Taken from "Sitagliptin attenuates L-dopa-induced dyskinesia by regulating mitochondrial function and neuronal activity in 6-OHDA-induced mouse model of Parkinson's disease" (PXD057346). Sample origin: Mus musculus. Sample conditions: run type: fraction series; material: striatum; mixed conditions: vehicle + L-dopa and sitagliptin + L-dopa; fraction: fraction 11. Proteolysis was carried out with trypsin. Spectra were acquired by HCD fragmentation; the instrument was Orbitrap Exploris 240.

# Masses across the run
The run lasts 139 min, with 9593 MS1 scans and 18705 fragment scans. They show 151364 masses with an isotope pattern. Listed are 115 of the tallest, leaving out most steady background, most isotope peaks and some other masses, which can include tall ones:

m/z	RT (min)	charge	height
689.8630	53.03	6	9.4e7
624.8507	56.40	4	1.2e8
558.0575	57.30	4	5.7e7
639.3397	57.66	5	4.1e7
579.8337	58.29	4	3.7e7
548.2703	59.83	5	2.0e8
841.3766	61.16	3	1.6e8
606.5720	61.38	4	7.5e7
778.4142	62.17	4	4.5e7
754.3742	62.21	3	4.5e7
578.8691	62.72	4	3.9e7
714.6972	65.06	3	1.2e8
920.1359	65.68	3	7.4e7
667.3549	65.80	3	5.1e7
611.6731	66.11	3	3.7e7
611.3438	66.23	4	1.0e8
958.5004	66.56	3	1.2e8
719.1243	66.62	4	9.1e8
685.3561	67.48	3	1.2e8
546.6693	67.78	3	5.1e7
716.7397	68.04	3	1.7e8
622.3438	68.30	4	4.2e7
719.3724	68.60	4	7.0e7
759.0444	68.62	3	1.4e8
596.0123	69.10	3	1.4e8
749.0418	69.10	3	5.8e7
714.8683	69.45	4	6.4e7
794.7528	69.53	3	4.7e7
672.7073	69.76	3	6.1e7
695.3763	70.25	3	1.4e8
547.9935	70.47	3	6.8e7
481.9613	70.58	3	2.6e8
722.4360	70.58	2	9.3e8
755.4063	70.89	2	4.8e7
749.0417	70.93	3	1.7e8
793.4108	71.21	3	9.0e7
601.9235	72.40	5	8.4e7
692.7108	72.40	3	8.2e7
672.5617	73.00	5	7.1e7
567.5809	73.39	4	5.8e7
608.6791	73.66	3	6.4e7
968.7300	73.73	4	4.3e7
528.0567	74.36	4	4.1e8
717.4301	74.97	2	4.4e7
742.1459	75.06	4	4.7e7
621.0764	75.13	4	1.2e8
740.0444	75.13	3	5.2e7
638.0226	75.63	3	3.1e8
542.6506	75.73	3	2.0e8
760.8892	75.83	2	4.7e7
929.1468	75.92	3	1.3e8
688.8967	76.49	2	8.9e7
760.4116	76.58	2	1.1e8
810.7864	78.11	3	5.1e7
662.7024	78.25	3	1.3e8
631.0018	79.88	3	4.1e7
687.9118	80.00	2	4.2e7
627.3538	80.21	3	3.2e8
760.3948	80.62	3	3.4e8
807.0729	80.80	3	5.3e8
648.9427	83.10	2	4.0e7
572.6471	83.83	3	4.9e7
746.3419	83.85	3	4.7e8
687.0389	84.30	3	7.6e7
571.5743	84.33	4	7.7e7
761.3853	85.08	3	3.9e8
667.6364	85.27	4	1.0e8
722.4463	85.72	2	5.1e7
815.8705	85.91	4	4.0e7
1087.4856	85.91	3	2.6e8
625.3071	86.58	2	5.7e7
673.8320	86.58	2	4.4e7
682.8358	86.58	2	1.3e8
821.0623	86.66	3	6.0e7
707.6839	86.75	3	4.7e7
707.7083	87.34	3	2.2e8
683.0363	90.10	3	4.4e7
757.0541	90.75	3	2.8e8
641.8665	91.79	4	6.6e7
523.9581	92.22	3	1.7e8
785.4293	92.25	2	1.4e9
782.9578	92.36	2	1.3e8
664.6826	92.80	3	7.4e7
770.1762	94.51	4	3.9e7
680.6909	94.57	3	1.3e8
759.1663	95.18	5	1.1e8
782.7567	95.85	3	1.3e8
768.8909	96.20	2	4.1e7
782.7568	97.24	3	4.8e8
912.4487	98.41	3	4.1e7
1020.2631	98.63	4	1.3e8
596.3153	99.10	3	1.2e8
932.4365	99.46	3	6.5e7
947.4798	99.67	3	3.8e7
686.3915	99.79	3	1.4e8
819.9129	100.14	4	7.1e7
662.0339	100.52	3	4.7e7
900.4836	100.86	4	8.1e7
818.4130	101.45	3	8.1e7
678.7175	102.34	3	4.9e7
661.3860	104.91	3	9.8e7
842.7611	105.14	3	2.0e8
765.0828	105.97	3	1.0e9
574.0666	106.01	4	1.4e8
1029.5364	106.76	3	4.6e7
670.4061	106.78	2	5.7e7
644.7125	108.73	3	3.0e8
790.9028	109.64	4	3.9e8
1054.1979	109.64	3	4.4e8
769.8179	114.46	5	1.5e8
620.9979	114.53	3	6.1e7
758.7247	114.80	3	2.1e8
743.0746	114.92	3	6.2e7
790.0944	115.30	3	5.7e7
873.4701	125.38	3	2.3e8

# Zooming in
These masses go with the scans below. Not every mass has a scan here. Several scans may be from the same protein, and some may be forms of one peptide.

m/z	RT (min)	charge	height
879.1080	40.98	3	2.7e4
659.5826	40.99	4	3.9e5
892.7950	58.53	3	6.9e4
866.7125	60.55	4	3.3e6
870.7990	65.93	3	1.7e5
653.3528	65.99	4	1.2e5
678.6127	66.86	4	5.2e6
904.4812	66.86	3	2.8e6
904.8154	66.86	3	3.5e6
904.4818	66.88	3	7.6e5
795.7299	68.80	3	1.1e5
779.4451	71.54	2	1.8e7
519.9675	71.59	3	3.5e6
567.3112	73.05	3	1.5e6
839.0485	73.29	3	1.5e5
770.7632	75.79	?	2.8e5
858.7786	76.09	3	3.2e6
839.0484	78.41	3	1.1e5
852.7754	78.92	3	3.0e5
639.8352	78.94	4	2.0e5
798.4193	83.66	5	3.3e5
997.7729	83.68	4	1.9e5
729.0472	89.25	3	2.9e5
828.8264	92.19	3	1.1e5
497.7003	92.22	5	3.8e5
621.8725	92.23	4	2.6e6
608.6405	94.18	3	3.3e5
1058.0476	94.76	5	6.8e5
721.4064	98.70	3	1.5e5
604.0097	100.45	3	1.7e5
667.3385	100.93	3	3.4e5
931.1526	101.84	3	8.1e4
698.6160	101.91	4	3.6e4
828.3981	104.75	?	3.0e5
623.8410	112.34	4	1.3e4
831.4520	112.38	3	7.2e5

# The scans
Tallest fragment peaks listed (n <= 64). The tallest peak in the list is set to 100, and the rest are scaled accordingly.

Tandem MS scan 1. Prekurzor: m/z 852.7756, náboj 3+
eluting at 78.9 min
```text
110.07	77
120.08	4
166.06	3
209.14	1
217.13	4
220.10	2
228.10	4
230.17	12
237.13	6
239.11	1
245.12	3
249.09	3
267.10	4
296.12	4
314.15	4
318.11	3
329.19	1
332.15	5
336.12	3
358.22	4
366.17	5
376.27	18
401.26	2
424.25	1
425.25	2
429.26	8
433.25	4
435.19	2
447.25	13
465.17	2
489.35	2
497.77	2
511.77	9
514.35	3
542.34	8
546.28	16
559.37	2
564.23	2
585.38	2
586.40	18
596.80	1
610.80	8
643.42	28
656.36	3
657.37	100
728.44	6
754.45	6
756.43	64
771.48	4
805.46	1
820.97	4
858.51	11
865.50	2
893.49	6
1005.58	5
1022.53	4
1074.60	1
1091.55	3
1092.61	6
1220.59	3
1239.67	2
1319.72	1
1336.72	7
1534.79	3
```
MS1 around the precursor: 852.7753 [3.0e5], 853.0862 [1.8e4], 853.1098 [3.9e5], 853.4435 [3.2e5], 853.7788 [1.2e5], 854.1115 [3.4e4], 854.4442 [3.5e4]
Identified fragments:
376.27  y1
489.35  y2
586.40  y3
643.42  y4
771.48  y5
858.51  y6
1005.58  y7
1092.61  y8
1239.67  y9
1336.72  y10
1534.79  y12
358.22  b2
429.26  b3
542.34  b4
657.37  b5
756.43  b6
893.49  b7
447.25  b7^2+
1022.53  b8
511.77  b8^2+
1091.55  b9
546.28  b9^2+
1220.59  b10
610.80  b10^2+
754.45  y5-NH3
1074.60  y8-H2O
401.26  a3
514.35  a4
728.44  a6
865.50  a7
209.14  internal VH-CO
217.13  internal PF-CO
237.13  internal VH
239.11  internal HE-CO
245.12  internal PF
249.09  internal HE-H2O
267.10  internal HE
296.12  internal S[-18.0106]EP
314.15  internal PFS-H2O
318.11  internal HES[-18.0106]-H2O
332.15  internal PFS
336.12  internal HES[-18.0106]
366.17  internal VHE
435.19  internal VHES[-18.0106]
465.17  internal HES[-18.0106]E
110.07  imm(H)
120.08  imm(F)
230.17  whole tag
ID: [+229.1629]-GAALDVHES[-18.0106]EPFSFSQGPLK[+229.1629]
Reliability: fairly confident
Also possible: nothing close
From: C-terminal-binding protein 1 (Ctbp1, O88712)

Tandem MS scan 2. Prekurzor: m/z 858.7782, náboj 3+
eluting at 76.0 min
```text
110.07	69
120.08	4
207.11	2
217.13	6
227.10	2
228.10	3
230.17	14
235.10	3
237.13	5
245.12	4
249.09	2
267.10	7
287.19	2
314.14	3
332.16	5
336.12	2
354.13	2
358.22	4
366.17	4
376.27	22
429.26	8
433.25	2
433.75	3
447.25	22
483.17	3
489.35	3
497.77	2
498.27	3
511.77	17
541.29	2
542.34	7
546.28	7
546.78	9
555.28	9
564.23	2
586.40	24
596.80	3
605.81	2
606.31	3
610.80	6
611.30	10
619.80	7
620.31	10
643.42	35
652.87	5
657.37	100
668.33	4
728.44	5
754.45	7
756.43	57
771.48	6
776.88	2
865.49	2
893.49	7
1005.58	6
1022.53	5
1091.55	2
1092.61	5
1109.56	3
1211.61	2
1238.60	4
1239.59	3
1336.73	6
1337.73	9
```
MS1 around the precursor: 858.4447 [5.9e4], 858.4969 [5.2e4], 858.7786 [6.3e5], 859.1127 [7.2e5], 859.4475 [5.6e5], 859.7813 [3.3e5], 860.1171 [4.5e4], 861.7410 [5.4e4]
Against scan 1, the neutral mass is about 18.01 Da heavier. Shared peaks include that scan's y1, y2, y3, y4, y5, y7, y8 and y10. Shifted by that mass, divided by the ion's charge: that scan's b9 to 1109.56, b9^2+ to 555.28, b10 to 1238.60, b10^2+ to 619.80.
Identified fragments:
376.27  y1
489.35  y2
586.40  y3
643.42  y4
771.48  y5
1005.58  y7
1092.61  y8
1336.73  y10
287.19  b1
358.22  b2
429.26  b3
542.34  b4
657.37  b5
756.43  b6
893.49  b7
447.25  b7^2+
1022.53  b8
511.77  b8^2+
1109.56  b9
555.28  b9^2+
1238.60  b10
619.80  b10^2+
668.33  b11^2+
754.45  y5-NH3
1091.55  b9-H2O
546.28  b9-H2O^2+
610.80  b10-H2O^2+
728.44  a6
865.49  a7
207.11  internal FS-CO
217.13  internal PF-CO
227.10  internal EP
235.10  internal FS
237.13  internal VH
245.12  internal PF
249.09  internal HE-H2O
267.10  internal HE
314.14  internal PFS-H2O
332.16  internal PFS
336.12  internal HES-H2O
354.13  internal HES
366.17  internal VHE
483.17  internal HESE
110.07  imm(H)
120.08  imm(F)
230.17  whole tag
546.78  b9-H2O^2+ M+1
620.31  b10^2+ M+1
1337.73  y10 M+1
ID: [+229.1629]-GAALDVHESEPFSFSQGPLK[+229.1629]
Reliability: confident
Also possible: nothing close
From: C-terminal-binding protein 1 (Ctbp1, O88712)

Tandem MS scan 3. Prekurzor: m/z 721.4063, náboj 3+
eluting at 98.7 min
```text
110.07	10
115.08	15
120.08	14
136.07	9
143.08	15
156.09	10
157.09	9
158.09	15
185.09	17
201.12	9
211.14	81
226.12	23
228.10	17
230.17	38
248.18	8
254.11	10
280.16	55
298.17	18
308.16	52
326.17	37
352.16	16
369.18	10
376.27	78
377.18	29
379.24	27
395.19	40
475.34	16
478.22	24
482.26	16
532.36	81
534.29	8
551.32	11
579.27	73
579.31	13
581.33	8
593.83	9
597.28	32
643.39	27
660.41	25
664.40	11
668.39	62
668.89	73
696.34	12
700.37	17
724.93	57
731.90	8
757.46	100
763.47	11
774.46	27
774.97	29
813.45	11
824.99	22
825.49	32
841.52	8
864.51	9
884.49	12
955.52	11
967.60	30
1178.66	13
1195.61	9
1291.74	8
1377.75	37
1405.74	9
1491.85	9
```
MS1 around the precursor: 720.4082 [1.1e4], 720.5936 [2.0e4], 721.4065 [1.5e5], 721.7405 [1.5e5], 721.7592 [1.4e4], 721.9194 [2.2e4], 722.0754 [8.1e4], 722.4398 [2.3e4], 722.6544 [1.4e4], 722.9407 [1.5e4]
Identified fragments:
376.27  y1
475.34  y2
660.41  y4
757.46  y5
379.24  y5^2+
967.60  y7
1405.74  b11
643.39  y4-NH3
1377.75  a11
280.16  internal SLP-H2O
298.17  internal SLP
136.07  imm(Y)
230.17  whole tag
ID: [+229.1629]-YSLQTANTSLPPGQVK[+229.1629]
Reliability: fairly confident
Also possible: nothing close
From: Activity-dependent neuroprotector homeobox protein (Adnp, Q9Z103)

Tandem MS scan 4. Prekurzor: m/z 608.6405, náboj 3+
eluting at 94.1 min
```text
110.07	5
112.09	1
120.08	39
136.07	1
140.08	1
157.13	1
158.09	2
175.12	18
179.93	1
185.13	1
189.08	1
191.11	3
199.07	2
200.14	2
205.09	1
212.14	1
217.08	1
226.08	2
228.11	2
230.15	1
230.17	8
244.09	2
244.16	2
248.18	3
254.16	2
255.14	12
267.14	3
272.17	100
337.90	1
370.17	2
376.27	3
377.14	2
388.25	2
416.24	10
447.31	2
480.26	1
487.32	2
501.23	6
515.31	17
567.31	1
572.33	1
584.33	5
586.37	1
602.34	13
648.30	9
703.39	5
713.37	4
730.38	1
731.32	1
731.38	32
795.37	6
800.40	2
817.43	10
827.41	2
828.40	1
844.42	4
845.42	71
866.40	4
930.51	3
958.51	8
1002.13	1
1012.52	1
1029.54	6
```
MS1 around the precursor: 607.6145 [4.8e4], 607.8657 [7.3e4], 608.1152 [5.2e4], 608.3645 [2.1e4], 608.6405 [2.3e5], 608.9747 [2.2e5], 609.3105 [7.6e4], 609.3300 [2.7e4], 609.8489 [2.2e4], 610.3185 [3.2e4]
Identified fragments:
175.12  y1
272.17  y2
501.23  y5
648.30  y6
795.37  y7
866.40  y8
416.24  b1
515.31  b2
602.34  b3
731.38  b4
845.42  b5
958.51  b6
1029.54  b7
158.09  y1-NH3
254.16  y2-H2O
255.14  y2-NH3
370.17  y3-NH3
584.33  b3-H2O
713.37  b4-H2O
827.41  b5-H2O
828.40  b5-NH3
1012.52  b7-NH3
388.25  a1
487.32  a2
703.39  a4
817.43  a5
930.51  a6
157.13  internal IA-CO
185.13  internal IA
189.08  internal SE-CO
199.07  internal SE-H2O
205.09  internal FG
217.08  internal SE
226.08  internal EN-H2O
244.09  internal EN
377.14  internal FGGD
112.09  imm(R-NH3)
120.08  imm(F)
230.17  whole tag
ID: [+229.1629]-WVSENIAFFGGDPR
Reliability: confident
Also possible: nothing close
From: Neuroligin-3 (Nlgn3, Q8BYM5)

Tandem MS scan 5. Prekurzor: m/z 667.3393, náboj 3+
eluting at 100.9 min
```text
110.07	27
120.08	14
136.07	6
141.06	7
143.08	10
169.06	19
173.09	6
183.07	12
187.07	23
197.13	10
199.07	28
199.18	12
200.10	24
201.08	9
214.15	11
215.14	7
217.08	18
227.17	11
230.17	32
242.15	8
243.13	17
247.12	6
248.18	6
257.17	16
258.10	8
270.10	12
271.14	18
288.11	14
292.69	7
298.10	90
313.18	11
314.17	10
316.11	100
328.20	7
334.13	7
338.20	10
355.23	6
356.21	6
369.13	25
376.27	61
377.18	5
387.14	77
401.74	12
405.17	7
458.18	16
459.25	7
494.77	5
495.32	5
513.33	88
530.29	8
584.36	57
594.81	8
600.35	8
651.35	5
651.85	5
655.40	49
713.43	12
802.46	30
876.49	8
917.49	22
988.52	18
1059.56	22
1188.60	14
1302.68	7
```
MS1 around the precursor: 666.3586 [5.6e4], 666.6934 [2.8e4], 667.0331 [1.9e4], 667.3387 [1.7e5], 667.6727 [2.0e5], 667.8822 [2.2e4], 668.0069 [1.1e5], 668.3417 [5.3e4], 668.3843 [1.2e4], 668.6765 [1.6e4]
Identified fragments:
376.27  y1
513.33  y2
257.17  y2^2+
584.36  y3
292.69  y3^2+
655.40  y4
328.20  y4^2+
802.46  y5
401.74  y5^2+
917.49  y6
459.25  y6^2+
988.52  y7
494.77  y7^2+
1059.56  y8
530.29  y8^2+
1188.60  y9
594.81  y9^2+
651.35  y10^2+
187.07  b2
316.11  b3
387.14  b4
458.18  b5
495.32  y2-H2O
169.06  b2-H2O
298.10  b3-H2O
369.13  b4-H2O
288.11  a3
143.08  internal AA
173.09  internal EA-CO
183.07  internal EA-H2O
199.07  internal SE-H2O
199.18  internal LL-CO
200.10  internal AQ
201.08  internal EA
214.15  internal QL-CO
215.14  internal LE-CO
217.08  internal SE
227.17  internal LL
242.15  internal QL
243.13  internal LE
258.10  internal AAD
271.14  internal AAQ
313.18  internal AQL
314.17  internal LEA
334.13  internal ADF
338.20  internal LLE-H2O
355.23  internal QLL
356.21  internal LLE
405.17  internal AADF
110.07  imm(H)
120.08  imm(F)
230.17  whole tag
651.85  y10^2+ M+1
ID: [+42.0106]-GSEAAQLLEAADFAAHK[+229.1629]
Reliability: confident
Also possible: nothing close
From: Guanosine-3',5'-bis(diphosphate) 3'-pyrophosphohydrolase MESH1 (Hddc3, Q9D114)

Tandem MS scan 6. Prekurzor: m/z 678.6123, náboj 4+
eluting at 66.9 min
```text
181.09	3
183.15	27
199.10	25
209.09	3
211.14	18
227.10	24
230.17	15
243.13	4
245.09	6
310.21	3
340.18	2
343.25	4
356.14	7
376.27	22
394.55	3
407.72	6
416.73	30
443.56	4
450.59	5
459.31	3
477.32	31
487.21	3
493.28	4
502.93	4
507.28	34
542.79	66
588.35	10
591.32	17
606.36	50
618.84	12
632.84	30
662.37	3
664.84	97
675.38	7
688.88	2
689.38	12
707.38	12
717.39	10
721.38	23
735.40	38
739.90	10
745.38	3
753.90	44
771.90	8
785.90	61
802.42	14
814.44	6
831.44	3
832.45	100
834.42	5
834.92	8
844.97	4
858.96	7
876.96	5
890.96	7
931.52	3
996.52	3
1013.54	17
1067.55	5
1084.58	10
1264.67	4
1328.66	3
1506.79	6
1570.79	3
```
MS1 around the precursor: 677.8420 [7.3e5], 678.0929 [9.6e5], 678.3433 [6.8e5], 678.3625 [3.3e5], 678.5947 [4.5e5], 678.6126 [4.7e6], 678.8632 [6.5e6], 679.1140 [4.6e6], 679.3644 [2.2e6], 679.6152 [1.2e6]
Identified fragments:
376.27  y1
477.32  y2
606.36  y3
735.40  y4
832.45  y5
416.73  y5^2+
931.52  y6
814.44  y12^2+
343.25  b1
1013.54  b7
507.28  b7^2+
1084.58  b8
542.79  b8^2+
591.32  b9^2+
1328.66  b10
664.84  b10^2+
721.38  b11^2+
1570.79  b12
785.90  b12^2+
834.42  b13^2+
890.96  b14^2+
459.31  y2-H2O
588.35  y3-H2O
717.39  y4-H2O
407.72  y5-H2O^2+
996.52  b7-NH3
1067.55  b8-NH3
1264.67  b10-CH4SO
1506.79  b12-CH4SO
183.15  internal PL-CO
199.10  internal EP-CO
209.09  internal EP-H2O
211.14  internal PL
227.10  internal EP
243.13  internal IE
245.09  internal PM[+15.9949]
310.21  internal PLV
340.18  internal IEP
356.14  internal PEE
487.21  internal PM[+15.9949]IE
230.17  whole tag
834.92  b13^2+ M+1
ID: [+229.1629]-LAARQEDAPM[+15.9949]IEPLVPEETK[+229.1629]
Reliability: confident
Also possible: nothing close
From: Band 4.1-like protein 3 (Epb41l3, Q9WV92)

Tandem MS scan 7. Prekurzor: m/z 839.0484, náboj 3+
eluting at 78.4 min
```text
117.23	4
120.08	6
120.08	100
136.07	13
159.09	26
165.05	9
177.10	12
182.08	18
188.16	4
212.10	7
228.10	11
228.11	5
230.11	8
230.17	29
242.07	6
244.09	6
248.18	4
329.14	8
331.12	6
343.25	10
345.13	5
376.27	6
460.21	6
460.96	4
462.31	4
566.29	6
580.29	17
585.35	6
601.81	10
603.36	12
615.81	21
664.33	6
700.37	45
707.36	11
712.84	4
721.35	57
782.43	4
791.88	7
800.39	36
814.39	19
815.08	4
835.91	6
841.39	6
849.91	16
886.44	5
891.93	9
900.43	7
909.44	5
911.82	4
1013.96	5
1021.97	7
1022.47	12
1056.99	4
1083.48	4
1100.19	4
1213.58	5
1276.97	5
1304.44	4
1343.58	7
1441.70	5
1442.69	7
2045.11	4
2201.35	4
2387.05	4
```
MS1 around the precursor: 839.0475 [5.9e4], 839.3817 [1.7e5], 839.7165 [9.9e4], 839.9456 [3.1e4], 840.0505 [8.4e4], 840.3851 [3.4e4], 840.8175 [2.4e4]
Identified fragments:
182.08  y1
329.14  y2
343.25  b1
585.35  b3
700.37  b4
580.29  b8^2+
615.81  b9^2+
664.33  b10^2+
1441.70  b11
721.35  b11^2+
814.39  b12^2+
849.91  b13^2+
900.43  b14^2+
1021.97  b16^2+
1213.58  b9-NH3
712.84  b11-NH3^2+
841.39  b13-NH3^2+
891.93  b14-NH3^2+
1056.99  b17-NH3^2+
212.10  internal PN
230.11  internal TQ
244.09  internal QN[+0.9840]
331.12  internal QN[+0.9840]S
345.13  internal TQD
460.21  internal SRSE
120.08  imm(F)
136.07  imm(Y)
159.09  imm(W)
230.17  whole tag
1022.47  b16^2+ M+1
ID: [+229.1629]-LNQN[+0.9840]SRSEAPNWATQDSGFY
Reliability: confident
Also possible: nothing close
From: Eukaryotic translation initiation factor 3 subunit E (Eif3e, P60229)

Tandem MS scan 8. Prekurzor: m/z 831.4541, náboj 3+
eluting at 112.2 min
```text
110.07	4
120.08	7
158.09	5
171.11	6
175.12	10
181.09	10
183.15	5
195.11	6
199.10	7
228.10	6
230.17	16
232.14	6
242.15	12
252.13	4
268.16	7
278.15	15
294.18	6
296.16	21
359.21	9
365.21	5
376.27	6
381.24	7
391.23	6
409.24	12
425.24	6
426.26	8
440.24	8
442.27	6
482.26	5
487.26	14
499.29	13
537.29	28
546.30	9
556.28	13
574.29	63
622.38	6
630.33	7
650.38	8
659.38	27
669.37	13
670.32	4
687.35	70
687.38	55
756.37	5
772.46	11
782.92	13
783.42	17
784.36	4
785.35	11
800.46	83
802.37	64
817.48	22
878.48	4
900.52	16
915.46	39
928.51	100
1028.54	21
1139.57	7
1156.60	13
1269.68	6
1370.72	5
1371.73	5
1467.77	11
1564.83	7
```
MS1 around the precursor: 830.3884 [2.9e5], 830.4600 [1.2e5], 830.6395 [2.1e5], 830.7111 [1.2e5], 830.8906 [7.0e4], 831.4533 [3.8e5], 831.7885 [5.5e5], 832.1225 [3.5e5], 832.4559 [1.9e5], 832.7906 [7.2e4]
Identified fragments:
175.12  y1
232.14  y2
442.27  y4
499.29  y5
630.33  y6
687.35  y7
802.37  y8
915.46  y9
1028.54  y10
1156.60  y11
1269.68  y12
1370.72  y13
1467.77  y14
1564.83  y15
782.92  y15^2+
359.21  b1
487.26  b2
574.29  b3
687.38  b4
800.46  b5
928.51  b6
158.09  y1-NH3
425.24  y4-NH3
482.26  y5-NH3
670.32  y7-NH3
785.35  y8-NH3
1139.57  y11-NH3
556.28  b3-H2O
669.37  b4-H2O
546.30  a3
659.38  a4
772.46  a5
900.52  a6
171.11  internal LG
181.09  internal PT-H2O
195.11  internal PP
199.10  internal PT
242.15  internal LQ
268.16  internal GPL
278.15  internal PPT-H2O
296.16  internal PPT
409.24  internal PPTL
440.24  internal PTLQ
537.29  internal PPTLQ
650.38  internal PPTLQL
230.17  whole tag
783.42  y15^2+ M+1
1371.73  y13 M+1
ID: [+229.1629]-EQSLLQPPTLQLLN[+0.9840]GMGPLGR
Reliability: confident
Also possible: nothing close
From: Serine/threonine-protein kinase SIK3 (Sik3, Q6P4S6)

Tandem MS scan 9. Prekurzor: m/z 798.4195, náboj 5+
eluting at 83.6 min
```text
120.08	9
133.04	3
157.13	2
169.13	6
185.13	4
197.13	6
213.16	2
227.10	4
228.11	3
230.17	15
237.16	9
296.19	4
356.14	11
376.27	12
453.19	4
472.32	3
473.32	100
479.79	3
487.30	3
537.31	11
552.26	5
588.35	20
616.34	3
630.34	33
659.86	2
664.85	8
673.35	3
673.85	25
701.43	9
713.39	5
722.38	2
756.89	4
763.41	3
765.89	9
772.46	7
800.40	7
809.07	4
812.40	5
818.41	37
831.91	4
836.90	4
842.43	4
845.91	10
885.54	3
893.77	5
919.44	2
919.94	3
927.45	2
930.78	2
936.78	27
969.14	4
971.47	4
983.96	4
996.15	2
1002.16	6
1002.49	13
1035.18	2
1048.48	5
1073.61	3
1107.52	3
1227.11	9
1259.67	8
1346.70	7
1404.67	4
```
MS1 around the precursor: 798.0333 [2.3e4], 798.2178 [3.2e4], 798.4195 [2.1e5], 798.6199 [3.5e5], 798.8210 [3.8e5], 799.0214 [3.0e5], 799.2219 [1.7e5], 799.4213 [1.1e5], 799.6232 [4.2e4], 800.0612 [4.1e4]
Identified fragments:
376.27  y1
473.32  y2
237.16  y2^2+
588.35  y3
701.43  y4
772.46  y5
885.54  y6
479.79  b4^2+
1073.61  b5
537.31  b5^2+
1259.67  b7
630.34  b7^2+
1346.70  b8
673.85  b8^2+
722.38  b9^2+
765.89  b10^2+
845.91  b11^2+
919.44  b12^2+
983.96  b13^2+
1048.48  b14^2+
1227.11  b15^2+
818.41  b15^3+
893.77  b17^3+
1404.67  b18^2+
936.78  b18^3+
969.14  b19^3+
1002.16  b20^3+
1035.18  b21^3+
664.85  b8-H2O^2+
756.89  b10-H2O^2+
836.90  b11-H2O^2+
157.13  internal LA-CO
169.13  internal PV-CO
185.13  internal LA
197.13  internal PV
213.16  internal VL
227.10  internal PE
296.19  internal PVV
356.14  internal PEE
453.19  internal PEEP
487.30  internal EK[+229.1629]
552.26  internal PEEPV
616.34  internal EEK[+229.1629]
713.39  internal EEK[+229.1629]P
763.41  internal FEEK[+229.1629]
120.08  imm(F)
133.04  imm(C(cam))
230.17  whole tag
919.94  b12^2+ M+1
1002.49  b20^3+ M+1
ID: [+229.1629]-K[+229.1629]LEEDADSPSC[+57.0215]FEEK[+229.1629]PEEPVVLALDPK[+229.1629]
Reliability: confident
Also possible: nothing close
From: Activity-dependent neuroprotector homeobox protein (Adnp, Q9Z103)

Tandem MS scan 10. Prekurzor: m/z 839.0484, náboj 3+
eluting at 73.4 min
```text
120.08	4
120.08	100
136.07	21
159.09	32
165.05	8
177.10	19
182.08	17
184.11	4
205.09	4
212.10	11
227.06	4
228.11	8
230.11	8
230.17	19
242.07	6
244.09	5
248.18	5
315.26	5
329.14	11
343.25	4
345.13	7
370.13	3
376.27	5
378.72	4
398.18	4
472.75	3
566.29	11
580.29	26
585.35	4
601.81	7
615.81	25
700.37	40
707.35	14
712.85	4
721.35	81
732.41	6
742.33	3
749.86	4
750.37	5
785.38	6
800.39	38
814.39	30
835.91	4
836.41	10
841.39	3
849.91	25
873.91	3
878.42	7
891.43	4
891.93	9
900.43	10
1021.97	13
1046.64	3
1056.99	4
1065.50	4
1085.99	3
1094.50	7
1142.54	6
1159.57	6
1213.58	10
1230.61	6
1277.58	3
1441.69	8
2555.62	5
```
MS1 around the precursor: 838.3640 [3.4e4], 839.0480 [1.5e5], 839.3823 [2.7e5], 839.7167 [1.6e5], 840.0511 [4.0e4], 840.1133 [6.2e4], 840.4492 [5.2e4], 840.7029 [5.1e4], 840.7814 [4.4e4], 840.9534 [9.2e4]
Same precursor as scan 7, but 5 min earlier. The peaks in common include that scan's b11, b11^2+, b12^2+, b13^2+, b14^2+, b16^2+, y1 and y2.
Identified fragments:
182.08  y1
329.14  y2
343.25  b1
585.35  b3
700.37  b4
1159.57  b8
580.29  b8^2+
1230.61  b9
615.81  b9^2+
1441.69  b11
721.35  b11^2+
814.39  b12^2+
849.91  b13^2+
900.43  b14^2+
1021.97  b16^2+
1065.50  b17^2+
1142.54  b8-NH3
1213.58  b9-NH3
841.39  b13-NH3^2+
891.43  b14-H2O^2+
891.93  b14-NH3^2+
315.26  a1
177.10  internal GF-CO
184.11  internal PN-CO
205.09  internal GF
212.10  internal PN
230.11  internal TQ
244.09  internal QN[+0.9840]
345.13  internal TQD
398.18  internal PNW
120.08  imm(F)
136.07  imm(Y)
159.09  imm(W)
230.17  whole tag
ID: [+229.1629]-LNQN[+0.9840]SRSEAPNWATQDSGFY
Reliability: confident
Also possible: nothing close
From: Eukaryotic translation initiation factor 3 subunit E (Eif3e, P60229)

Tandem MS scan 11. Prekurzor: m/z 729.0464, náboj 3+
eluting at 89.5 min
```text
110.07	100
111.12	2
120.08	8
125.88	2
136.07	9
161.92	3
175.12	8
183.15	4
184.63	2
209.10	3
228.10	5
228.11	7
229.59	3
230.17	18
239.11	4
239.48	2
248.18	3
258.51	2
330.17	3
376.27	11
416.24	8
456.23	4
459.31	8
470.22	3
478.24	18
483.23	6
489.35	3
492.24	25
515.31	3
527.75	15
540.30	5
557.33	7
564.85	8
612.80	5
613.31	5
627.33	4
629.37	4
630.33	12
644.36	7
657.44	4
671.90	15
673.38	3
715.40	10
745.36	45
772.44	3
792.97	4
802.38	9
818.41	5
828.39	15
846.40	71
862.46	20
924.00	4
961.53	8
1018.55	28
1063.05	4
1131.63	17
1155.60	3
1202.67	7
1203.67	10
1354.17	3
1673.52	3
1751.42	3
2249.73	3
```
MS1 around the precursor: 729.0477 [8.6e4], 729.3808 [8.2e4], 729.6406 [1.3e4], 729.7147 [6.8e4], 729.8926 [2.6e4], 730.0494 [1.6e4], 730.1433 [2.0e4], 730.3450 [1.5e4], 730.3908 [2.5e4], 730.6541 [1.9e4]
Identified fragments:
175.12  y1
557.33  y5
644.36  y6
715.40  y7
862.46  y8
961.53  y9
1018.55  y10
1131.63  y11
1202.67  y12
416.24  b1
515.31  b2
630.33  b3
745.36  b4
846.40  b5
492.24  b6^2+
527.75  b7^2+
612.80  b9^2+
330.17  y3-NH3
540.30  y5-NH3
627.33  y6-NH3
828.39  b5-H2O
483.23  b6-H2O^2+
818.41  a5
209.10  internal HA
239.11  internal TH
110.07  imm(H)
120.08  imm(F)
230.17  whole tag
613.31  b9^2+ M+1
1203.67  y12 M+1
ID: [+229.1629]-WVDDTHALGVFASPITAR
Reliability: confident
Also possible: nothing close
From: Coiled-coil domain-containing protein R3HCC1L (R3hcc1l, Q8BJM3)

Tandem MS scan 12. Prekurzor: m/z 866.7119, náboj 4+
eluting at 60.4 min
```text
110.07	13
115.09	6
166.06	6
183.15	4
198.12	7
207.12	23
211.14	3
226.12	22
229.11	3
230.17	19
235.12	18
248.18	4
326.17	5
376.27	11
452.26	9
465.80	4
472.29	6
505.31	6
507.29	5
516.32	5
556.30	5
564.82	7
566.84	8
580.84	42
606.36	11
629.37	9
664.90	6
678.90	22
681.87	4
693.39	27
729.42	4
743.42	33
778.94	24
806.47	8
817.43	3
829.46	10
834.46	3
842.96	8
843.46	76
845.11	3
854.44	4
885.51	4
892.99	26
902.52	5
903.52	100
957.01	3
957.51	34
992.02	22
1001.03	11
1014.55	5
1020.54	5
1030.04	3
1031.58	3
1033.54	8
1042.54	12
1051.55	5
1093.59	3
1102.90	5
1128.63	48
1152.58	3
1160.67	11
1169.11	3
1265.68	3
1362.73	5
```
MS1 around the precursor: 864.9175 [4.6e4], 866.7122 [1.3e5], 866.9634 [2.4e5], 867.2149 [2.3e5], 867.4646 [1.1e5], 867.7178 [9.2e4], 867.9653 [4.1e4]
Identified fragments:
376.27  y1
505.31  y2
606.36  y3
693.39  y4
806.47  y5
903.52  y6
452.26  y6^2+
1031.58  y7
1128.63  y8
564.82  y8^2+
1265.68  y9
1362.73  y10
681.87  y10^2+
1152.58  y19^2+
472.29  b2
465.80  b4^2+
516.32  b5^2+
1160.67  b6
580.84  b6^2+
629.37  b7^2+
678.90  b8^2+
743.42  b9^2+
778.94  b10^2+
843.46  b11^2+
892.99  b12^2+
957.51  b13^2+
1001.03  b14^2+
1051.55  b15^2+
854.44  b19^3+
885.51  y6-H2O
1014.55  y7-NH3
507.29  y7-H2O^2+
556.30  y8-NH3^2+
834.46  b11-H2O^2+
992.02  b14-H2O^2+
1042.54  b15-H2O^2+
183.15  internal PL-CO
198.12  internal PQ-CO
207.12  internal PH-CO
211.14  internal PL
226.12  internal PQ
229.11  internal VE
235.12  internal PH
326.17  internal EPV
110.07  imm(H)
230.17  whole tag
ID: [+229.1629]-LETK[+229.1629]TEPVEAEVESTPHPQPLSTEK[+229.1629]
Reliability: confident
Also possible: nothing close
From: Band 4.1-like protein 3 (Epb41l3, Q9WV92)

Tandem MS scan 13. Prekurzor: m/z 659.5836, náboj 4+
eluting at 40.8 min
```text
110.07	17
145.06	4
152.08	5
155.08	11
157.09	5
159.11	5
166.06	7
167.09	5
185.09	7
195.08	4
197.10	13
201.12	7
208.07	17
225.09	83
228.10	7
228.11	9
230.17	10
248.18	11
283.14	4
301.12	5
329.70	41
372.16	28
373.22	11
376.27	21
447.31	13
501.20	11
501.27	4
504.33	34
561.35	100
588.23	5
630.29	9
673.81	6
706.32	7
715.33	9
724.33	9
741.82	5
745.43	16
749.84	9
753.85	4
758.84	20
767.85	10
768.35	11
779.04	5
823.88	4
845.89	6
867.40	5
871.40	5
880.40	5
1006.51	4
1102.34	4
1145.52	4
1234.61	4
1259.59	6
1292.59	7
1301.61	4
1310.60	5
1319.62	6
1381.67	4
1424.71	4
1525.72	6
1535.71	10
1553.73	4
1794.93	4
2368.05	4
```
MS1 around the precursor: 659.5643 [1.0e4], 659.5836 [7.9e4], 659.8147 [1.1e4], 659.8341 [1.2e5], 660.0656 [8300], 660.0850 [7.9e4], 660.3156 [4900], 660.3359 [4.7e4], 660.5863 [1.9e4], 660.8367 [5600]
Identified fragments:
376.27  y1
447.31  y2
504.33  y3
561.35  y4
329.70  y5^2+
745.43  y6
373.22  y6^2+
225.09  b2
372.16  b3
501.20  b4
588.23  b5
1259.59  b11
630.29  b11^2+
673.81  b12^2+
724.33  b13^2+
767.85  b14^2+
845.89  b16^2+
715.33  b13-H2O^2+
758.84  b14-H2O^2+
880.40  b17-H2O^2+
197.10  a2
145.06  internal GS
155.08  internal PG
157.09  internal VG
185.09  internal SP
201.12  internal TV
283.14  internal PGGA
110.07  imm(H)
230.17  whole tag
768.35  b14^2+ M+1
ID: SHFESSTVRVESTSVGSISPGGAK[+229.1629]
Reliability: confident
Also possible: nothing close
From: Band 4.1-like protein 3 (Epb41l3, Q9WV92)

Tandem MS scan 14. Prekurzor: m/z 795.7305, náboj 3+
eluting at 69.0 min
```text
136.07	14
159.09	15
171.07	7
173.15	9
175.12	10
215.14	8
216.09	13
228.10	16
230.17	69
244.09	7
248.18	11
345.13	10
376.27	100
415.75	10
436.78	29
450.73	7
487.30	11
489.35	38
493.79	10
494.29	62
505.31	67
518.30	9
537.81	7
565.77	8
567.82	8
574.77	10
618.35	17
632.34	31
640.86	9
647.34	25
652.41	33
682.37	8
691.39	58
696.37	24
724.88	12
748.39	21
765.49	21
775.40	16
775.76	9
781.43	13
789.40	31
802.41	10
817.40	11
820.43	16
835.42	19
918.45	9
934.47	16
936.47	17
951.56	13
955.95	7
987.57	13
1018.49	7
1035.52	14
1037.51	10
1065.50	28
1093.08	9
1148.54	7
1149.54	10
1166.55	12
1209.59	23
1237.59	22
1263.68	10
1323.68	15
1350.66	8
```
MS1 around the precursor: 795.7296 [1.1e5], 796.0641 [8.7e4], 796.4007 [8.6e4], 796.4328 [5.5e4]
Identified fragments:
376.27  y1
505.31  y2
691.39  y3
820.43  y4
934.47  y5
1035.52  y6
518.30  b4
647.34  b5
748.39  b6
835.42  b7
936.47  b8
1065.50  b9
1166.55  b10
1237.59  b11
1350.66  b12
487.30  y2-H2O
802.41  y4-H2O
1018.49  y6-NH3
817.40  b7-H2O
918.45  b8-H2O
1148.54  b10-H2O
574.77  b10-H2O^2+
1037.51  a9
1209.59  a11
215.14  internal LT
216.09  internal TN
244.09  internal NE
345.13  internal TNE
159.09  imm(W)
230.17  whole tag
ID: RTFLETSTETALTNEWEK[+229.1629]
Reliability: confident
Also possible: nothing close
From: Band 4.1-like protein 3 (Epb41l3, Q9WV92)

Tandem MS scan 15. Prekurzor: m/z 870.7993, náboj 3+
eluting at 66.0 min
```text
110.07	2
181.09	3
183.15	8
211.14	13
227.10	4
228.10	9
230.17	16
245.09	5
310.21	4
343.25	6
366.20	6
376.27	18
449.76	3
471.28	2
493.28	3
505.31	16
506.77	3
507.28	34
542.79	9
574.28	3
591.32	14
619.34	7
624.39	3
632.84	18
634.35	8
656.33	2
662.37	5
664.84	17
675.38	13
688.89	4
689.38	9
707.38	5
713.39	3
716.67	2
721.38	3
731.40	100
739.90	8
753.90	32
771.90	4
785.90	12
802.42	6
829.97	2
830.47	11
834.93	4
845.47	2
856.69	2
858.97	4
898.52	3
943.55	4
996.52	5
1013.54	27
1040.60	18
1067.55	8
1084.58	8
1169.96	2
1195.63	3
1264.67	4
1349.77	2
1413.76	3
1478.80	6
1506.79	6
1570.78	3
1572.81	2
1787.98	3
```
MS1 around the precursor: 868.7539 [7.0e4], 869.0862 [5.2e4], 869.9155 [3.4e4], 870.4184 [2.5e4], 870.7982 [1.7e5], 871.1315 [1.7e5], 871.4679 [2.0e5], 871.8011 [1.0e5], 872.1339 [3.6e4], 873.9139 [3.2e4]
Identified fragments:
376.27  y1
505.31  y2
634.35  y3
731.40  y4
366.20  y4^2+
830.47  y5
943.55  y6
1040.60  y7
343.25  b1
898.52  b6
449.76  b6^2+
1013.54  b7
507.28  b7^2+
1084.58  b8
542.79  b8^2+
591.32  b9^2+
664.84  b10^2+
721.38  b11^2+
1570.78  b12
785.90  b12^2+
713.39  y4-H2O
624.39  b4-NH3
996.52  b7-NH3
1067.55  b8-NH3
1264.67  b10-CH4SO
1506.79  b12-CH4SO
183.15  internal PL-CO
211.14  internal PL
227.10  internal EP
245.09  internal PM[+15.9949]
310.21  internal PLV
230.17  whole tag
ID: [+229.1629]-LAARQEDAPM[+15.9949]IEPLVPEEK[+229.1629]
Reliability: confident
Also possible: nothing close
From: a variant or close relative of Band 4.1-like protein 3 (Epb41l3, Q9WV92)

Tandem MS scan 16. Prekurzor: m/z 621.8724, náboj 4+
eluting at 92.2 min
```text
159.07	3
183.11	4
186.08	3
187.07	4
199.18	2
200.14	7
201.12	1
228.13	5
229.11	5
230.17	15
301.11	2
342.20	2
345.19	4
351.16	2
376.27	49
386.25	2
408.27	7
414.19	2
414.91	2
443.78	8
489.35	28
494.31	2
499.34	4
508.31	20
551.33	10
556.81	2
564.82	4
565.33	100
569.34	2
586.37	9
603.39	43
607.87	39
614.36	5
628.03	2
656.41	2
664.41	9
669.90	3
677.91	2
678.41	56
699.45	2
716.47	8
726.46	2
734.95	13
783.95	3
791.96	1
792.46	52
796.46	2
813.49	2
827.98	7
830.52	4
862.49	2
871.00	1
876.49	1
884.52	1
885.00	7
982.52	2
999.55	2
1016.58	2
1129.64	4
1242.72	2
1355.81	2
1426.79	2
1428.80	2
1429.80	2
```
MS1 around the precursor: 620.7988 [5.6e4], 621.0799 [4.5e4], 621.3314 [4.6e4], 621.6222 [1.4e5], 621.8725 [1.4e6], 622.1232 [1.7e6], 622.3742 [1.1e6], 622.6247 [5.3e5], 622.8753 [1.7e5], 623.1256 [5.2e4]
Identified fragments:
376.27  y1
489.35  y2
603.39  y3
716.47  y4
830.52  y5
1016.58  y7
345.19  b1
408.27  b3^2+
443.78  b4^2+
508.31  b5^2+
1129.64  b6
565.33  b6^2+
1242.72  b7
1355.81  b8
678.41  b8^2+
734.95  b9^2+
792.46  b10^2+
827.98  b11^2+
885.00  b12^2+
586.37  y3-NH3
699.45  y4-NH3
813.49  y5-NH3
884.52  y6-NH3
999.55  y7-NH3
556.81  b6-NH3^2+
669.90  b8-NH3^2+
783.95  b10-NH3^2+
876.49  b12-NH3^2+
159.07  internal DA-CO
186.08  internal AN
187.07  internal DA
200.14  internal NL-CO
201.12  internal LD-CO
228.13  internal NL
229.11  internal LD
301.11  internal DAN
342.20  internal LLD
414.19  internal LDAN
230.17  whole tag
ID: [+229.1629]-DLK[+229.1629]AENLLLDANLNIK[+229.1629]
Reliability: confident
Also possible: nothing close
From: Serine/threonine-protein kinase SIK3 (Sik3, Q6P4S6)

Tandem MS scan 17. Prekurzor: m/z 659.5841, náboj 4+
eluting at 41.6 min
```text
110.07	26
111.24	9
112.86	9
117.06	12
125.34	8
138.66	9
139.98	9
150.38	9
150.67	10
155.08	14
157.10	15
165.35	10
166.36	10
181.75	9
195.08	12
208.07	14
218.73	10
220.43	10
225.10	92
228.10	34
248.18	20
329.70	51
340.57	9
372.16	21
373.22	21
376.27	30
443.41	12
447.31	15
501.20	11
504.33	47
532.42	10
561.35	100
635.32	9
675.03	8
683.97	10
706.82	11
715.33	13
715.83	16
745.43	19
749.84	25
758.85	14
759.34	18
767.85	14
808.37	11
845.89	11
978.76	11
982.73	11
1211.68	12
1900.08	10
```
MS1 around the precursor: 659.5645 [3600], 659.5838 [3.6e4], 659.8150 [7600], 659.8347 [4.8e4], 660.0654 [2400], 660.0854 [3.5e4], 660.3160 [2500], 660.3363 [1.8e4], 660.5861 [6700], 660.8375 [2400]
The same precursor as scan 13. Shared peaks include scan 13's b16^2+, y1, y2, y3, y4, y5^2+, y6 and y6^2+.
Identified fragments:
376.27  y1
447.31  y2
504.33  y3
561.35  y4
329.70  y5^2+
745.43  y6
373.22  y6^2+
225.10  b2
372.16  b3
501.20  b4
767.85  b14^2+
845.89  b16^2+
715.33  b13-H2O^2+
758.85  b14-H2O^2+
759.34  b14-NH3^2+
808.37  b15-H2O^2+
155.08  internal PG
157.10  internal VG
110.07  imm(H)
715.83  b13-H2O^2+ M+1
ID: SHFESSTVRVESTSVGSISPGGAK[+229.1629]
Reliability: fairly confident
Also possible: nothing close
From: Band 4.1-like protein 3 (Epb41l3, Q9WV92)

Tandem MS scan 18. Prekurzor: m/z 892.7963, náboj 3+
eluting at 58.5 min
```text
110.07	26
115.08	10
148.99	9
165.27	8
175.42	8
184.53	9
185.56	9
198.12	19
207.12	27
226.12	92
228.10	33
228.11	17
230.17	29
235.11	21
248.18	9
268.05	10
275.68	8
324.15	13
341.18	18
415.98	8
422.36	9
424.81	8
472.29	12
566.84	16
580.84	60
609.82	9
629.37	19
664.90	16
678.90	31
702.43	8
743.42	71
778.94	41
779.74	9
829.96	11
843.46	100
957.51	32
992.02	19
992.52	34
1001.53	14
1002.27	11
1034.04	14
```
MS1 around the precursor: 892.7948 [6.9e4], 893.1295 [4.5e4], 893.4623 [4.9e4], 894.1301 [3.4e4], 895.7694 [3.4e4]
Against scan 12, this peptide measures about 787.45 Da lighter. The peaks in common include scan 12's b2, b6^2+, b7^2+, b8^2+, b9^2+, b10^2+, b11^2+ and b13^2+. Moved by the same mass: scan 12's y8 to 341.18 (y3 here).
Identified fragments:
341.18  y3
472.29  b2
580.84  b6^2+
629.37  b7^2+
678.90  b8^2+
743.42  b9^2+
778.94  b10^2+
843.46  b11^2+
957.51  b13^2+
226.12  y2-H2O
324.15  y3-NH3
992.02  b14-H2O^2+
207.12  internal PH-CO
235.11  internal PH
110.07  imm(H)
230.17  whole tag
992.52  b14-H2O^2+ M+1
ID: [+229.1629]-LETK[+229.1629]TEPVEAEVESTPHPQP
Reliability: fairly confident
Also possible: nothing close
From: Band 4.1-like protein 3 (Epb41l3, Q9WV92)

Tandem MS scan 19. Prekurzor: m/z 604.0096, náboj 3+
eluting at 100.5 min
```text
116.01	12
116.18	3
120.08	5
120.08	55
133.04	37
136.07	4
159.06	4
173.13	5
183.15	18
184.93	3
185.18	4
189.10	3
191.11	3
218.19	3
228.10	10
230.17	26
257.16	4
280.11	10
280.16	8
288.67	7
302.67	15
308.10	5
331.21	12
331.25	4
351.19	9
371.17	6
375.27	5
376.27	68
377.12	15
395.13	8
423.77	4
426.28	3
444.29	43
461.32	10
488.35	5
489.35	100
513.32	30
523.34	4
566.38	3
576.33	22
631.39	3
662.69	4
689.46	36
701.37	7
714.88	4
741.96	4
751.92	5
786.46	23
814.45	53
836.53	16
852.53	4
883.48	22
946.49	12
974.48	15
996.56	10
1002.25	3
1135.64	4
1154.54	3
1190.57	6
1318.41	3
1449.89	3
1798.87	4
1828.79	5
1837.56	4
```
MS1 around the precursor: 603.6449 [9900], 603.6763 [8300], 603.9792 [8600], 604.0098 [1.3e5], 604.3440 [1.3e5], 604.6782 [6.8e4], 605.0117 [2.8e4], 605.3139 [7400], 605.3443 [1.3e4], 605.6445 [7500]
Identified fragments:
376.27  y1
489.35  y2
689.46  y4
836.53  y5
996.56  y6
331.21  b1
444.29  b2
701.37  b4
814.45  b5
974.48  b6
426.28  b2-H2O
1190.57  b8-H2O
576.33  a3
786.46  a5
946.49  a6
280.11  internal C[+57.0215]F-CO
308.10  internal C[+57.0215]F
371.17  internal LC[+57.0215]P
377.12  internal C[+57.0215]FS-H2O
395.13  internal C[+57.0215]FS
120.08  imm(F)
133.04  imm(C(cam))
230.17  whole tag
ID: [+229.1629]-TLC[+57.0215]PLC[+57.0215]FSILK[+229.1629]
Reliability: confident
Also possible: nothing close
From: Activity-dependent neuroprotector homeobox protein (Adnp, Q9Z103)

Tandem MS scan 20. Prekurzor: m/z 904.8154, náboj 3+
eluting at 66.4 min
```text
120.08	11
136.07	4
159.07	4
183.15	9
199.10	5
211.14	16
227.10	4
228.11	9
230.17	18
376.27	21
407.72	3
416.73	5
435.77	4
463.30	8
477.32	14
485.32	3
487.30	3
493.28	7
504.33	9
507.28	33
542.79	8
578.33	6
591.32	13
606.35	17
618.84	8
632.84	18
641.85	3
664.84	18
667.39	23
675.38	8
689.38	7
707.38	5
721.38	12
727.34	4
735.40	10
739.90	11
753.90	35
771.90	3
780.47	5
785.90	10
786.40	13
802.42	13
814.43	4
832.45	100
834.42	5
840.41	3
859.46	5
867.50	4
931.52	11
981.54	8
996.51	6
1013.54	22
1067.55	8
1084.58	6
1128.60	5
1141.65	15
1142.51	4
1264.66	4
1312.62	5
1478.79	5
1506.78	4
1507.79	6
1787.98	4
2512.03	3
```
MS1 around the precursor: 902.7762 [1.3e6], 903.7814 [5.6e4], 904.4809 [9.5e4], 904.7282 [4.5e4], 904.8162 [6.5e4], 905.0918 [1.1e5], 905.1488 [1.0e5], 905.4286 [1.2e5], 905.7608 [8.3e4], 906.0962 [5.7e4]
Identified fragments:
376.27  y1
477.32  y2
606.35  y3
735.40  y4
832.45  y5
416.73  y5^2+
931.52  y6
1141.65  y8
814.43  y12^2+
485.32  b3
1013.54  b7
507.28  b7^2+
1084.58  b8
542.79  b8^2+
591.32  b9^2+
664.84  b10^2+
721.38  b11^2+
785.90  b12^2+
834.42  b13^2+
407.72  y5-H2O^2+
996.51  b7-NH3
1067.55  b8-NH3
1264.66  b10-CH4SO
1506.78  b12-CH4SO
183.15  internal PL-CO
199.10  internal EP-CO
211.14  internal PL
227.10  internal EP
230.17  whole tag
786.40  b12^2+ M+1
1507.79  b12-CH4SO M+1
ID: [+229.1629]-LAARQEDAPM[+15.9949]IEPLVPEETK[+229.1629] as its M+1 isotope
Reliability: confident
Also possible: nothing close
From: Band 4.1-like protein 3 (Epb41l3, Q9WV92)

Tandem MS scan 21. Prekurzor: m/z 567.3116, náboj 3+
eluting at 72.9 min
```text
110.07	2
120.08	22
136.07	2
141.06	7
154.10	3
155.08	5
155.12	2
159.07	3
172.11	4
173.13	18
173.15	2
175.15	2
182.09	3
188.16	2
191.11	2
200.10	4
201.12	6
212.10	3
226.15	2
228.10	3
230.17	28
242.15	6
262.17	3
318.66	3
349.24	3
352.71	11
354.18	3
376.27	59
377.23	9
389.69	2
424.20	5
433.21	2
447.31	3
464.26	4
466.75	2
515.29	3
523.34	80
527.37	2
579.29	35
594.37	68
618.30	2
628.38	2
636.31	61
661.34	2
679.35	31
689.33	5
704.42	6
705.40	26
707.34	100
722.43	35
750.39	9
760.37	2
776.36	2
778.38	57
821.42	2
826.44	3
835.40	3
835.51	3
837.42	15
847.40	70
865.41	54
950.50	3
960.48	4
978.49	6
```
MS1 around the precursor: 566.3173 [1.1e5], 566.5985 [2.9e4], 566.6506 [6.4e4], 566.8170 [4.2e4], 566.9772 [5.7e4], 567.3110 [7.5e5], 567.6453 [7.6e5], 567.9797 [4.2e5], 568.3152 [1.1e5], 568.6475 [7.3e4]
Identified fragments:
376.27  y1
523.34  y2
262.17  y2^2+
594.37  y3
722.43  y4
835.51  y5
377.23  b1
464.26  b2
579.29  b3
636.31  b4
707.34  b5
778.38  b6
865.41  b7
978.49  b8
704.42  y4-H2O
705.40  y4-NH3
618.30  b4-H2O
689.33  b5-H2O
760.37  b6-H2O
847.40  b7-H2O
960.48  b8-H2O
349.24  a1
679.35  a5
750.39  a6
837.42  a7
950.50  a8
141.06  internal AS-H2O
159.07  internal AS
172.11  internal QA-CO
173.13  internal SI-CO
200.10  internal QA
201.12  internal SI
242.15  internal IQ
120.08  imm(F)
230.17  whole tag
ID: [+229.1629]-FSDGAASIQAFK[+229.1629]
Reliability: confident
Also possible: nothing close
From: Serine/threonine-protein kinase SIK3 (Sik3, Q6P4S6)

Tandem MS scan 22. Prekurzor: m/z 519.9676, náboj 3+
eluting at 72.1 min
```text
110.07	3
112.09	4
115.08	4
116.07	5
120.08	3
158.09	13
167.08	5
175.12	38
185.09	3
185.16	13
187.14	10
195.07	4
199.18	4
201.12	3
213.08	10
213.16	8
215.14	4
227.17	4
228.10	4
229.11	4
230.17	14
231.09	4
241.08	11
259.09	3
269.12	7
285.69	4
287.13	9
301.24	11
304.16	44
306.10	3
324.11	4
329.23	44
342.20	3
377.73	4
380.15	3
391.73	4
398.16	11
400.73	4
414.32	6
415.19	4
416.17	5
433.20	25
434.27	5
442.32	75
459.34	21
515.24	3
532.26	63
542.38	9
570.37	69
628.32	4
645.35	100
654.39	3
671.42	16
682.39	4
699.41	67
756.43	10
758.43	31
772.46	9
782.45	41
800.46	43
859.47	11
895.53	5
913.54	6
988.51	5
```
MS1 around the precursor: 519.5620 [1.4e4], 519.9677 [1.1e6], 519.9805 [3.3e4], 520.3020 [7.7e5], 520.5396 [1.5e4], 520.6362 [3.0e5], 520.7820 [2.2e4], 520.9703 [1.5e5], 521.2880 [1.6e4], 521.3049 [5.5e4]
Identified fragments:
175.12  y1
304.16  y2
433.20  y3
532.26  y4
645.35  y5
758.43  y6
859.47  y7
988.51  y8
329.23  b1
442.32  b2
570.37  b3
699.41  b4
800.46  b5
913.54  b6
158.09  y1-NH3
287.13  y2-NH3
415.19  y3-H2O
416.17  y3-NH3
515.24  y4-NH3
628.32  y5-NH3
682.39  b4-NH3
782.45  b5-H2O
895.53  b6-H2O
301.24  a1
414.32  a2
542.38  a3
671.42  a4
772.46  a5
185.16  internal LV-CO
187.14  internal TI-CO
199.18  internal IL-CO
201.12  internal VE-CO
213.08  internal ET-H2O
213.16  internal LV
215.14  internal TI
227.17  internal IL
229.11  internal VE
231.09  internal ET
241.08  internal EE-H2O
259.09  internal EE
342.20  internal LVE
112.09  imm(R-NH3)
230.17  whole tag
ID: [+229.1629]-VLQETILVEER
Reliability: confident
Also possible: nothing close
From: Band 4.1-like protein 3 (Epb41l3, Q9WV92)

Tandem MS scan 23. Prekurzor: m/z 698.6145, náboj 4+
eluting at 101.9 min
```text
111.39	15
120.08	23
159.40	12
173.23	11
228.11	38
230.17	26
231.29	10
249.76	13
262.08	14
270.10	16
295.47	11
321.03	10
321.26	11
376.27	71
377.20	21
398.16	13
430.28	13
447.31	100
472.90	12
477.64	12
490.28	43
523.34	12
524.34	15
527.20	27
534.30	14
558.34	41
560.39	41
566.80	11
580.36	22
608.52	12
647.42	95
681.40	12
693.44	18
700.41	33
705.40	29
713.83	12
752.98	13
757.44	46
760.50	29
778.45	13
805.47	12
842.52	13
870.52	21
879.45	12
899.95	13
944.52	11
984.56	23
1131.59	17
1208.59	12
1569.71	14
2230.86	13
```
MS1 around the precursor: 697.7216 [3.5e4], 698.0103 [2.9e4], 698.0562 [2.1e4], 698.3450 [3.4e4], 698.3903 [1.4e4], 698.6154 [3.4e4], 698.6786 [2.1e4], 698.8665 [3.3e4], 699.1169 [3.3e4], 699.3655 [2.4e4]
Identified fragments:
376.27  y1
447.31  y2
560.39  y3
647.42  y4
760.50  y5
377.20  b1
490.28  b2
700.41  b4
757.44  b5
870.52  b6
984.56  b7
1131.59  b8
430.28  y2-NH3
523.34  b3-CH4SO
693.44  b5-CH4SO
842.52  a6
262.08  internal NM[+15.9949]
270.10  internal PGD
527.20  internal PGDQE
230.17  whole tag
ID: [+229.1629]-M[+15.9949]LPIGLNM[+15.9949]C[+57.0215]TPGDQELISLAK[+229.1629]
Reliability: confident
Also possible: nothing close
From: Ryanodine receptor 3 (Ryr3, A2AGL3)

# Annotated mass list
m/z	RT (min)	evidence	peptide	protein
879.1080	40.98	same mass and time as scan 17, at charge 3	SHFESSTVRVESTSVGSISPGGAK[+229.1629]	Epb41l3
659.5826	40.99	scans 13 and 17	SHFESSTVRVESTSVGSISPGGAK[+229.1629]	Epb41l3
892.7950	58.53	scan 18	[+229.1629]-LETK[+229.1629]TEPVEAEVESTPHPQP	Epb41l3
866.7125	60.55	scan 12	[+229.1629]-LETK[+229.1629]TEPVEAEVESTPHPQPLSTEK[+229.1629]	Epb41l3
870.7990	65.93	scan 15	[+229.1629]-LAARQEDAPM[+15.9949]IEPLVPEEK[+229.1629]	a variant or close relative of Epb41l3
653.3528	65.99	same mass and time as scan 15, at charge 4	[+229.1629]-LAARQEDAPM[+15.9949]IEPLVPEEK[+229.1629]	a variant or close relative of Epb41l3
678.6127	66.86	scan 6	[+229.1629]-LAARQEDAPM[+15.9949]IEPLVPEETK[+229.1629]	Epb41l3
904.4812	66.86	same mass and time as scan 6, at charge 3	[+229.1629]-LAARQEDAPM[+15.9949]IEPLVPEETK[+229.1629]	Epb41l3
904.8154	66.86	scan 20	[+229.1629]-LAARQEDAPM[+15.9949]IEPLVPEETK[+229.1629] as its M+1 isotope	Epb41l3
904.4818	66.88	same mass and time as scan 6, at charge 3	[+229.1629]-LAARQEDAPM[+15.9949]IEPLVPEETK[+229.1629]	Epb41l3
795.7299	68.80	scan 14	RTFLETSTETALTNEWEK[+229.1629]	Epb41l3
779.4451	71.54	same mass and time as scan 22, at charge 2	[+229.1629]-VLQETILVEER	Epb41l3
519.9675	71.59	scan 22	[+229.1629]-VLQETILVEER	Epb41l3
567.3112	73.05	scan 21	[+229.1629]-FSDGAASIQAFK[+229.1629]	Sik3
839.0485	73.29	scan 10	[+229.1629]-LNQN[+0.9840]SRSEAPNWATQDSGFY	Eif3e
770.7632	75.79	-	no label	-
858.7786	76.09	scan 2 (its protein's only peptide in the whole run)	[+229.1629]-GAALDVHESEPFSFSQGPLK[+229.1629]	Ctbp1 (rests on one peptide)
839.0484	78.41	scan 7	[+229.1629]-LNQN[+0.9840]SRSEAPNWATQDSGFY	Eif3e
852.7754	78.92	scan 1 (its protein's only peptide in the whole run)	[+229.1629]-GAALDVHES[-18.0106]EPFSFSQGPLK[+229.1629]	Ctbp1 (rests on one peptide)
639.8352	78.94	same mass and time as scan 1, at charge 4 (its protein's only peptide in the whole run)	[+229.1629]-GAALDVHES[-18.0106]EPFSFSQGPLK[+229.1629]	Ctbp1 (rests on one peptide)
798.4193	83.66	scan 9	[+229.1629]-K[+229.1629]LEEDADSPSC[+57.0215]FEEK[+229.1629]PEEPVVLALDPK[+229.1629]	Adnp
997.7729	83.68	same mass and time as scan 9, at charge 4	[+229.1629]-K[+229.1629]LEEDADSPSC[+57.0215]FEEK[+229.1629]PEEPVVLALDPK[+229.1629]	Adnp
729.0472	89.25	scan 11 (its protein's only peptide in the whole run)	[+229.1629]-WVDDTHALGVFASPITAR	R3hcc1l (rests on one peptide)
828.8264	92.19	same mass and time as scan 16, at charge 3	[+229.1629]-DLK[+229.1629]AENLLLDANLNIK[+229.1629]	Sik3
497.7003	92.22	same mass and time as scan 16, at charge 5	[+229.1629]-DLK[+229.1629]AENLLLDANLNIK[+229.1629]	Sik3
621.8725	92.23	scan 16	[+229.1629]-DLK[+229.1629]AENLLLDANLNIK[+229.1629]	Sik3
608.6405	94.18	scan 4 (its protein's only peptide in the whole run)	[+229.1629]-WVSENIAFFGGDPR	Nlgn3 (rests on one peptide)
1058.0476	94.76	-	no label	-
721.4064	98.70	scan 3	[+229.1629]-YSLQTANTSLPPGQVK[+229.1629]	Adnp
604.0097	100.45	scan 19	[+229.1629]-TLC[+57.0215]PLC[+57.0215]FSILK[+229.1629]	Adnp
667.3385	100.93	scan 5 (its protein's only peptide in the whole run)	[+42.0106]-GSEAAQLLEAADFAAHK[+229.1629]	Hddc3 (rests on one peptide)
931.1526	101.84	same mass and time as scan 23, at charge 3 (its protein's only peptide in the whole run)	[+229.1629]-M[+15.9949]LPIGLNM[+15.9949]C[+57.0215]TPGDQELISLAK[+229.1629]	Ryr3 (rests on one peptide)
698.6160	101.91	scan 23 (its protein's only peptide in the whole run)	[+229.1629]-M[+15.9949]LPIGLNM[+15.9949]C[+57.0215]TPGDQELISLAK[+229.1629]	Ryr3 (rests on one peptide)
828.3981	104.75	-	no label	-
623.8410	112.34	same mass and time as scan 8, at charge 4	[+229.1629]-EQSLLQPPTLQLLN[+0.9840]GMGPLGR	Sik3
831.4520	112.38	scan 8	[+229.1629]-EQSLLQPPTLQLLN[+0.9840]GMGPLGR	Sik3

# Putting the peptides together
- Scans 3, 9 and 19: 3 peptides of Activity-dependent neuroprotector homeobox protein (Adnp, Q9Z103). These scans cover residues 392-407, 621-631 and 730-756 of its 1108 residues.
- Scans 6, 12, 13, 14, 15, 17, 18, 20 and 22: 7 peptides of Band 4.1-like protein 3 (Epb41l3, Q9WV92) or of its close relatives.
- Scans 8, 16 and 21: 3 peptides of Serine/threonine-protein kinase SIK3 (Sik3, Q6P4S6). These scans cover residues 188-203, 528-548 and 673-684 of its 1369 residues.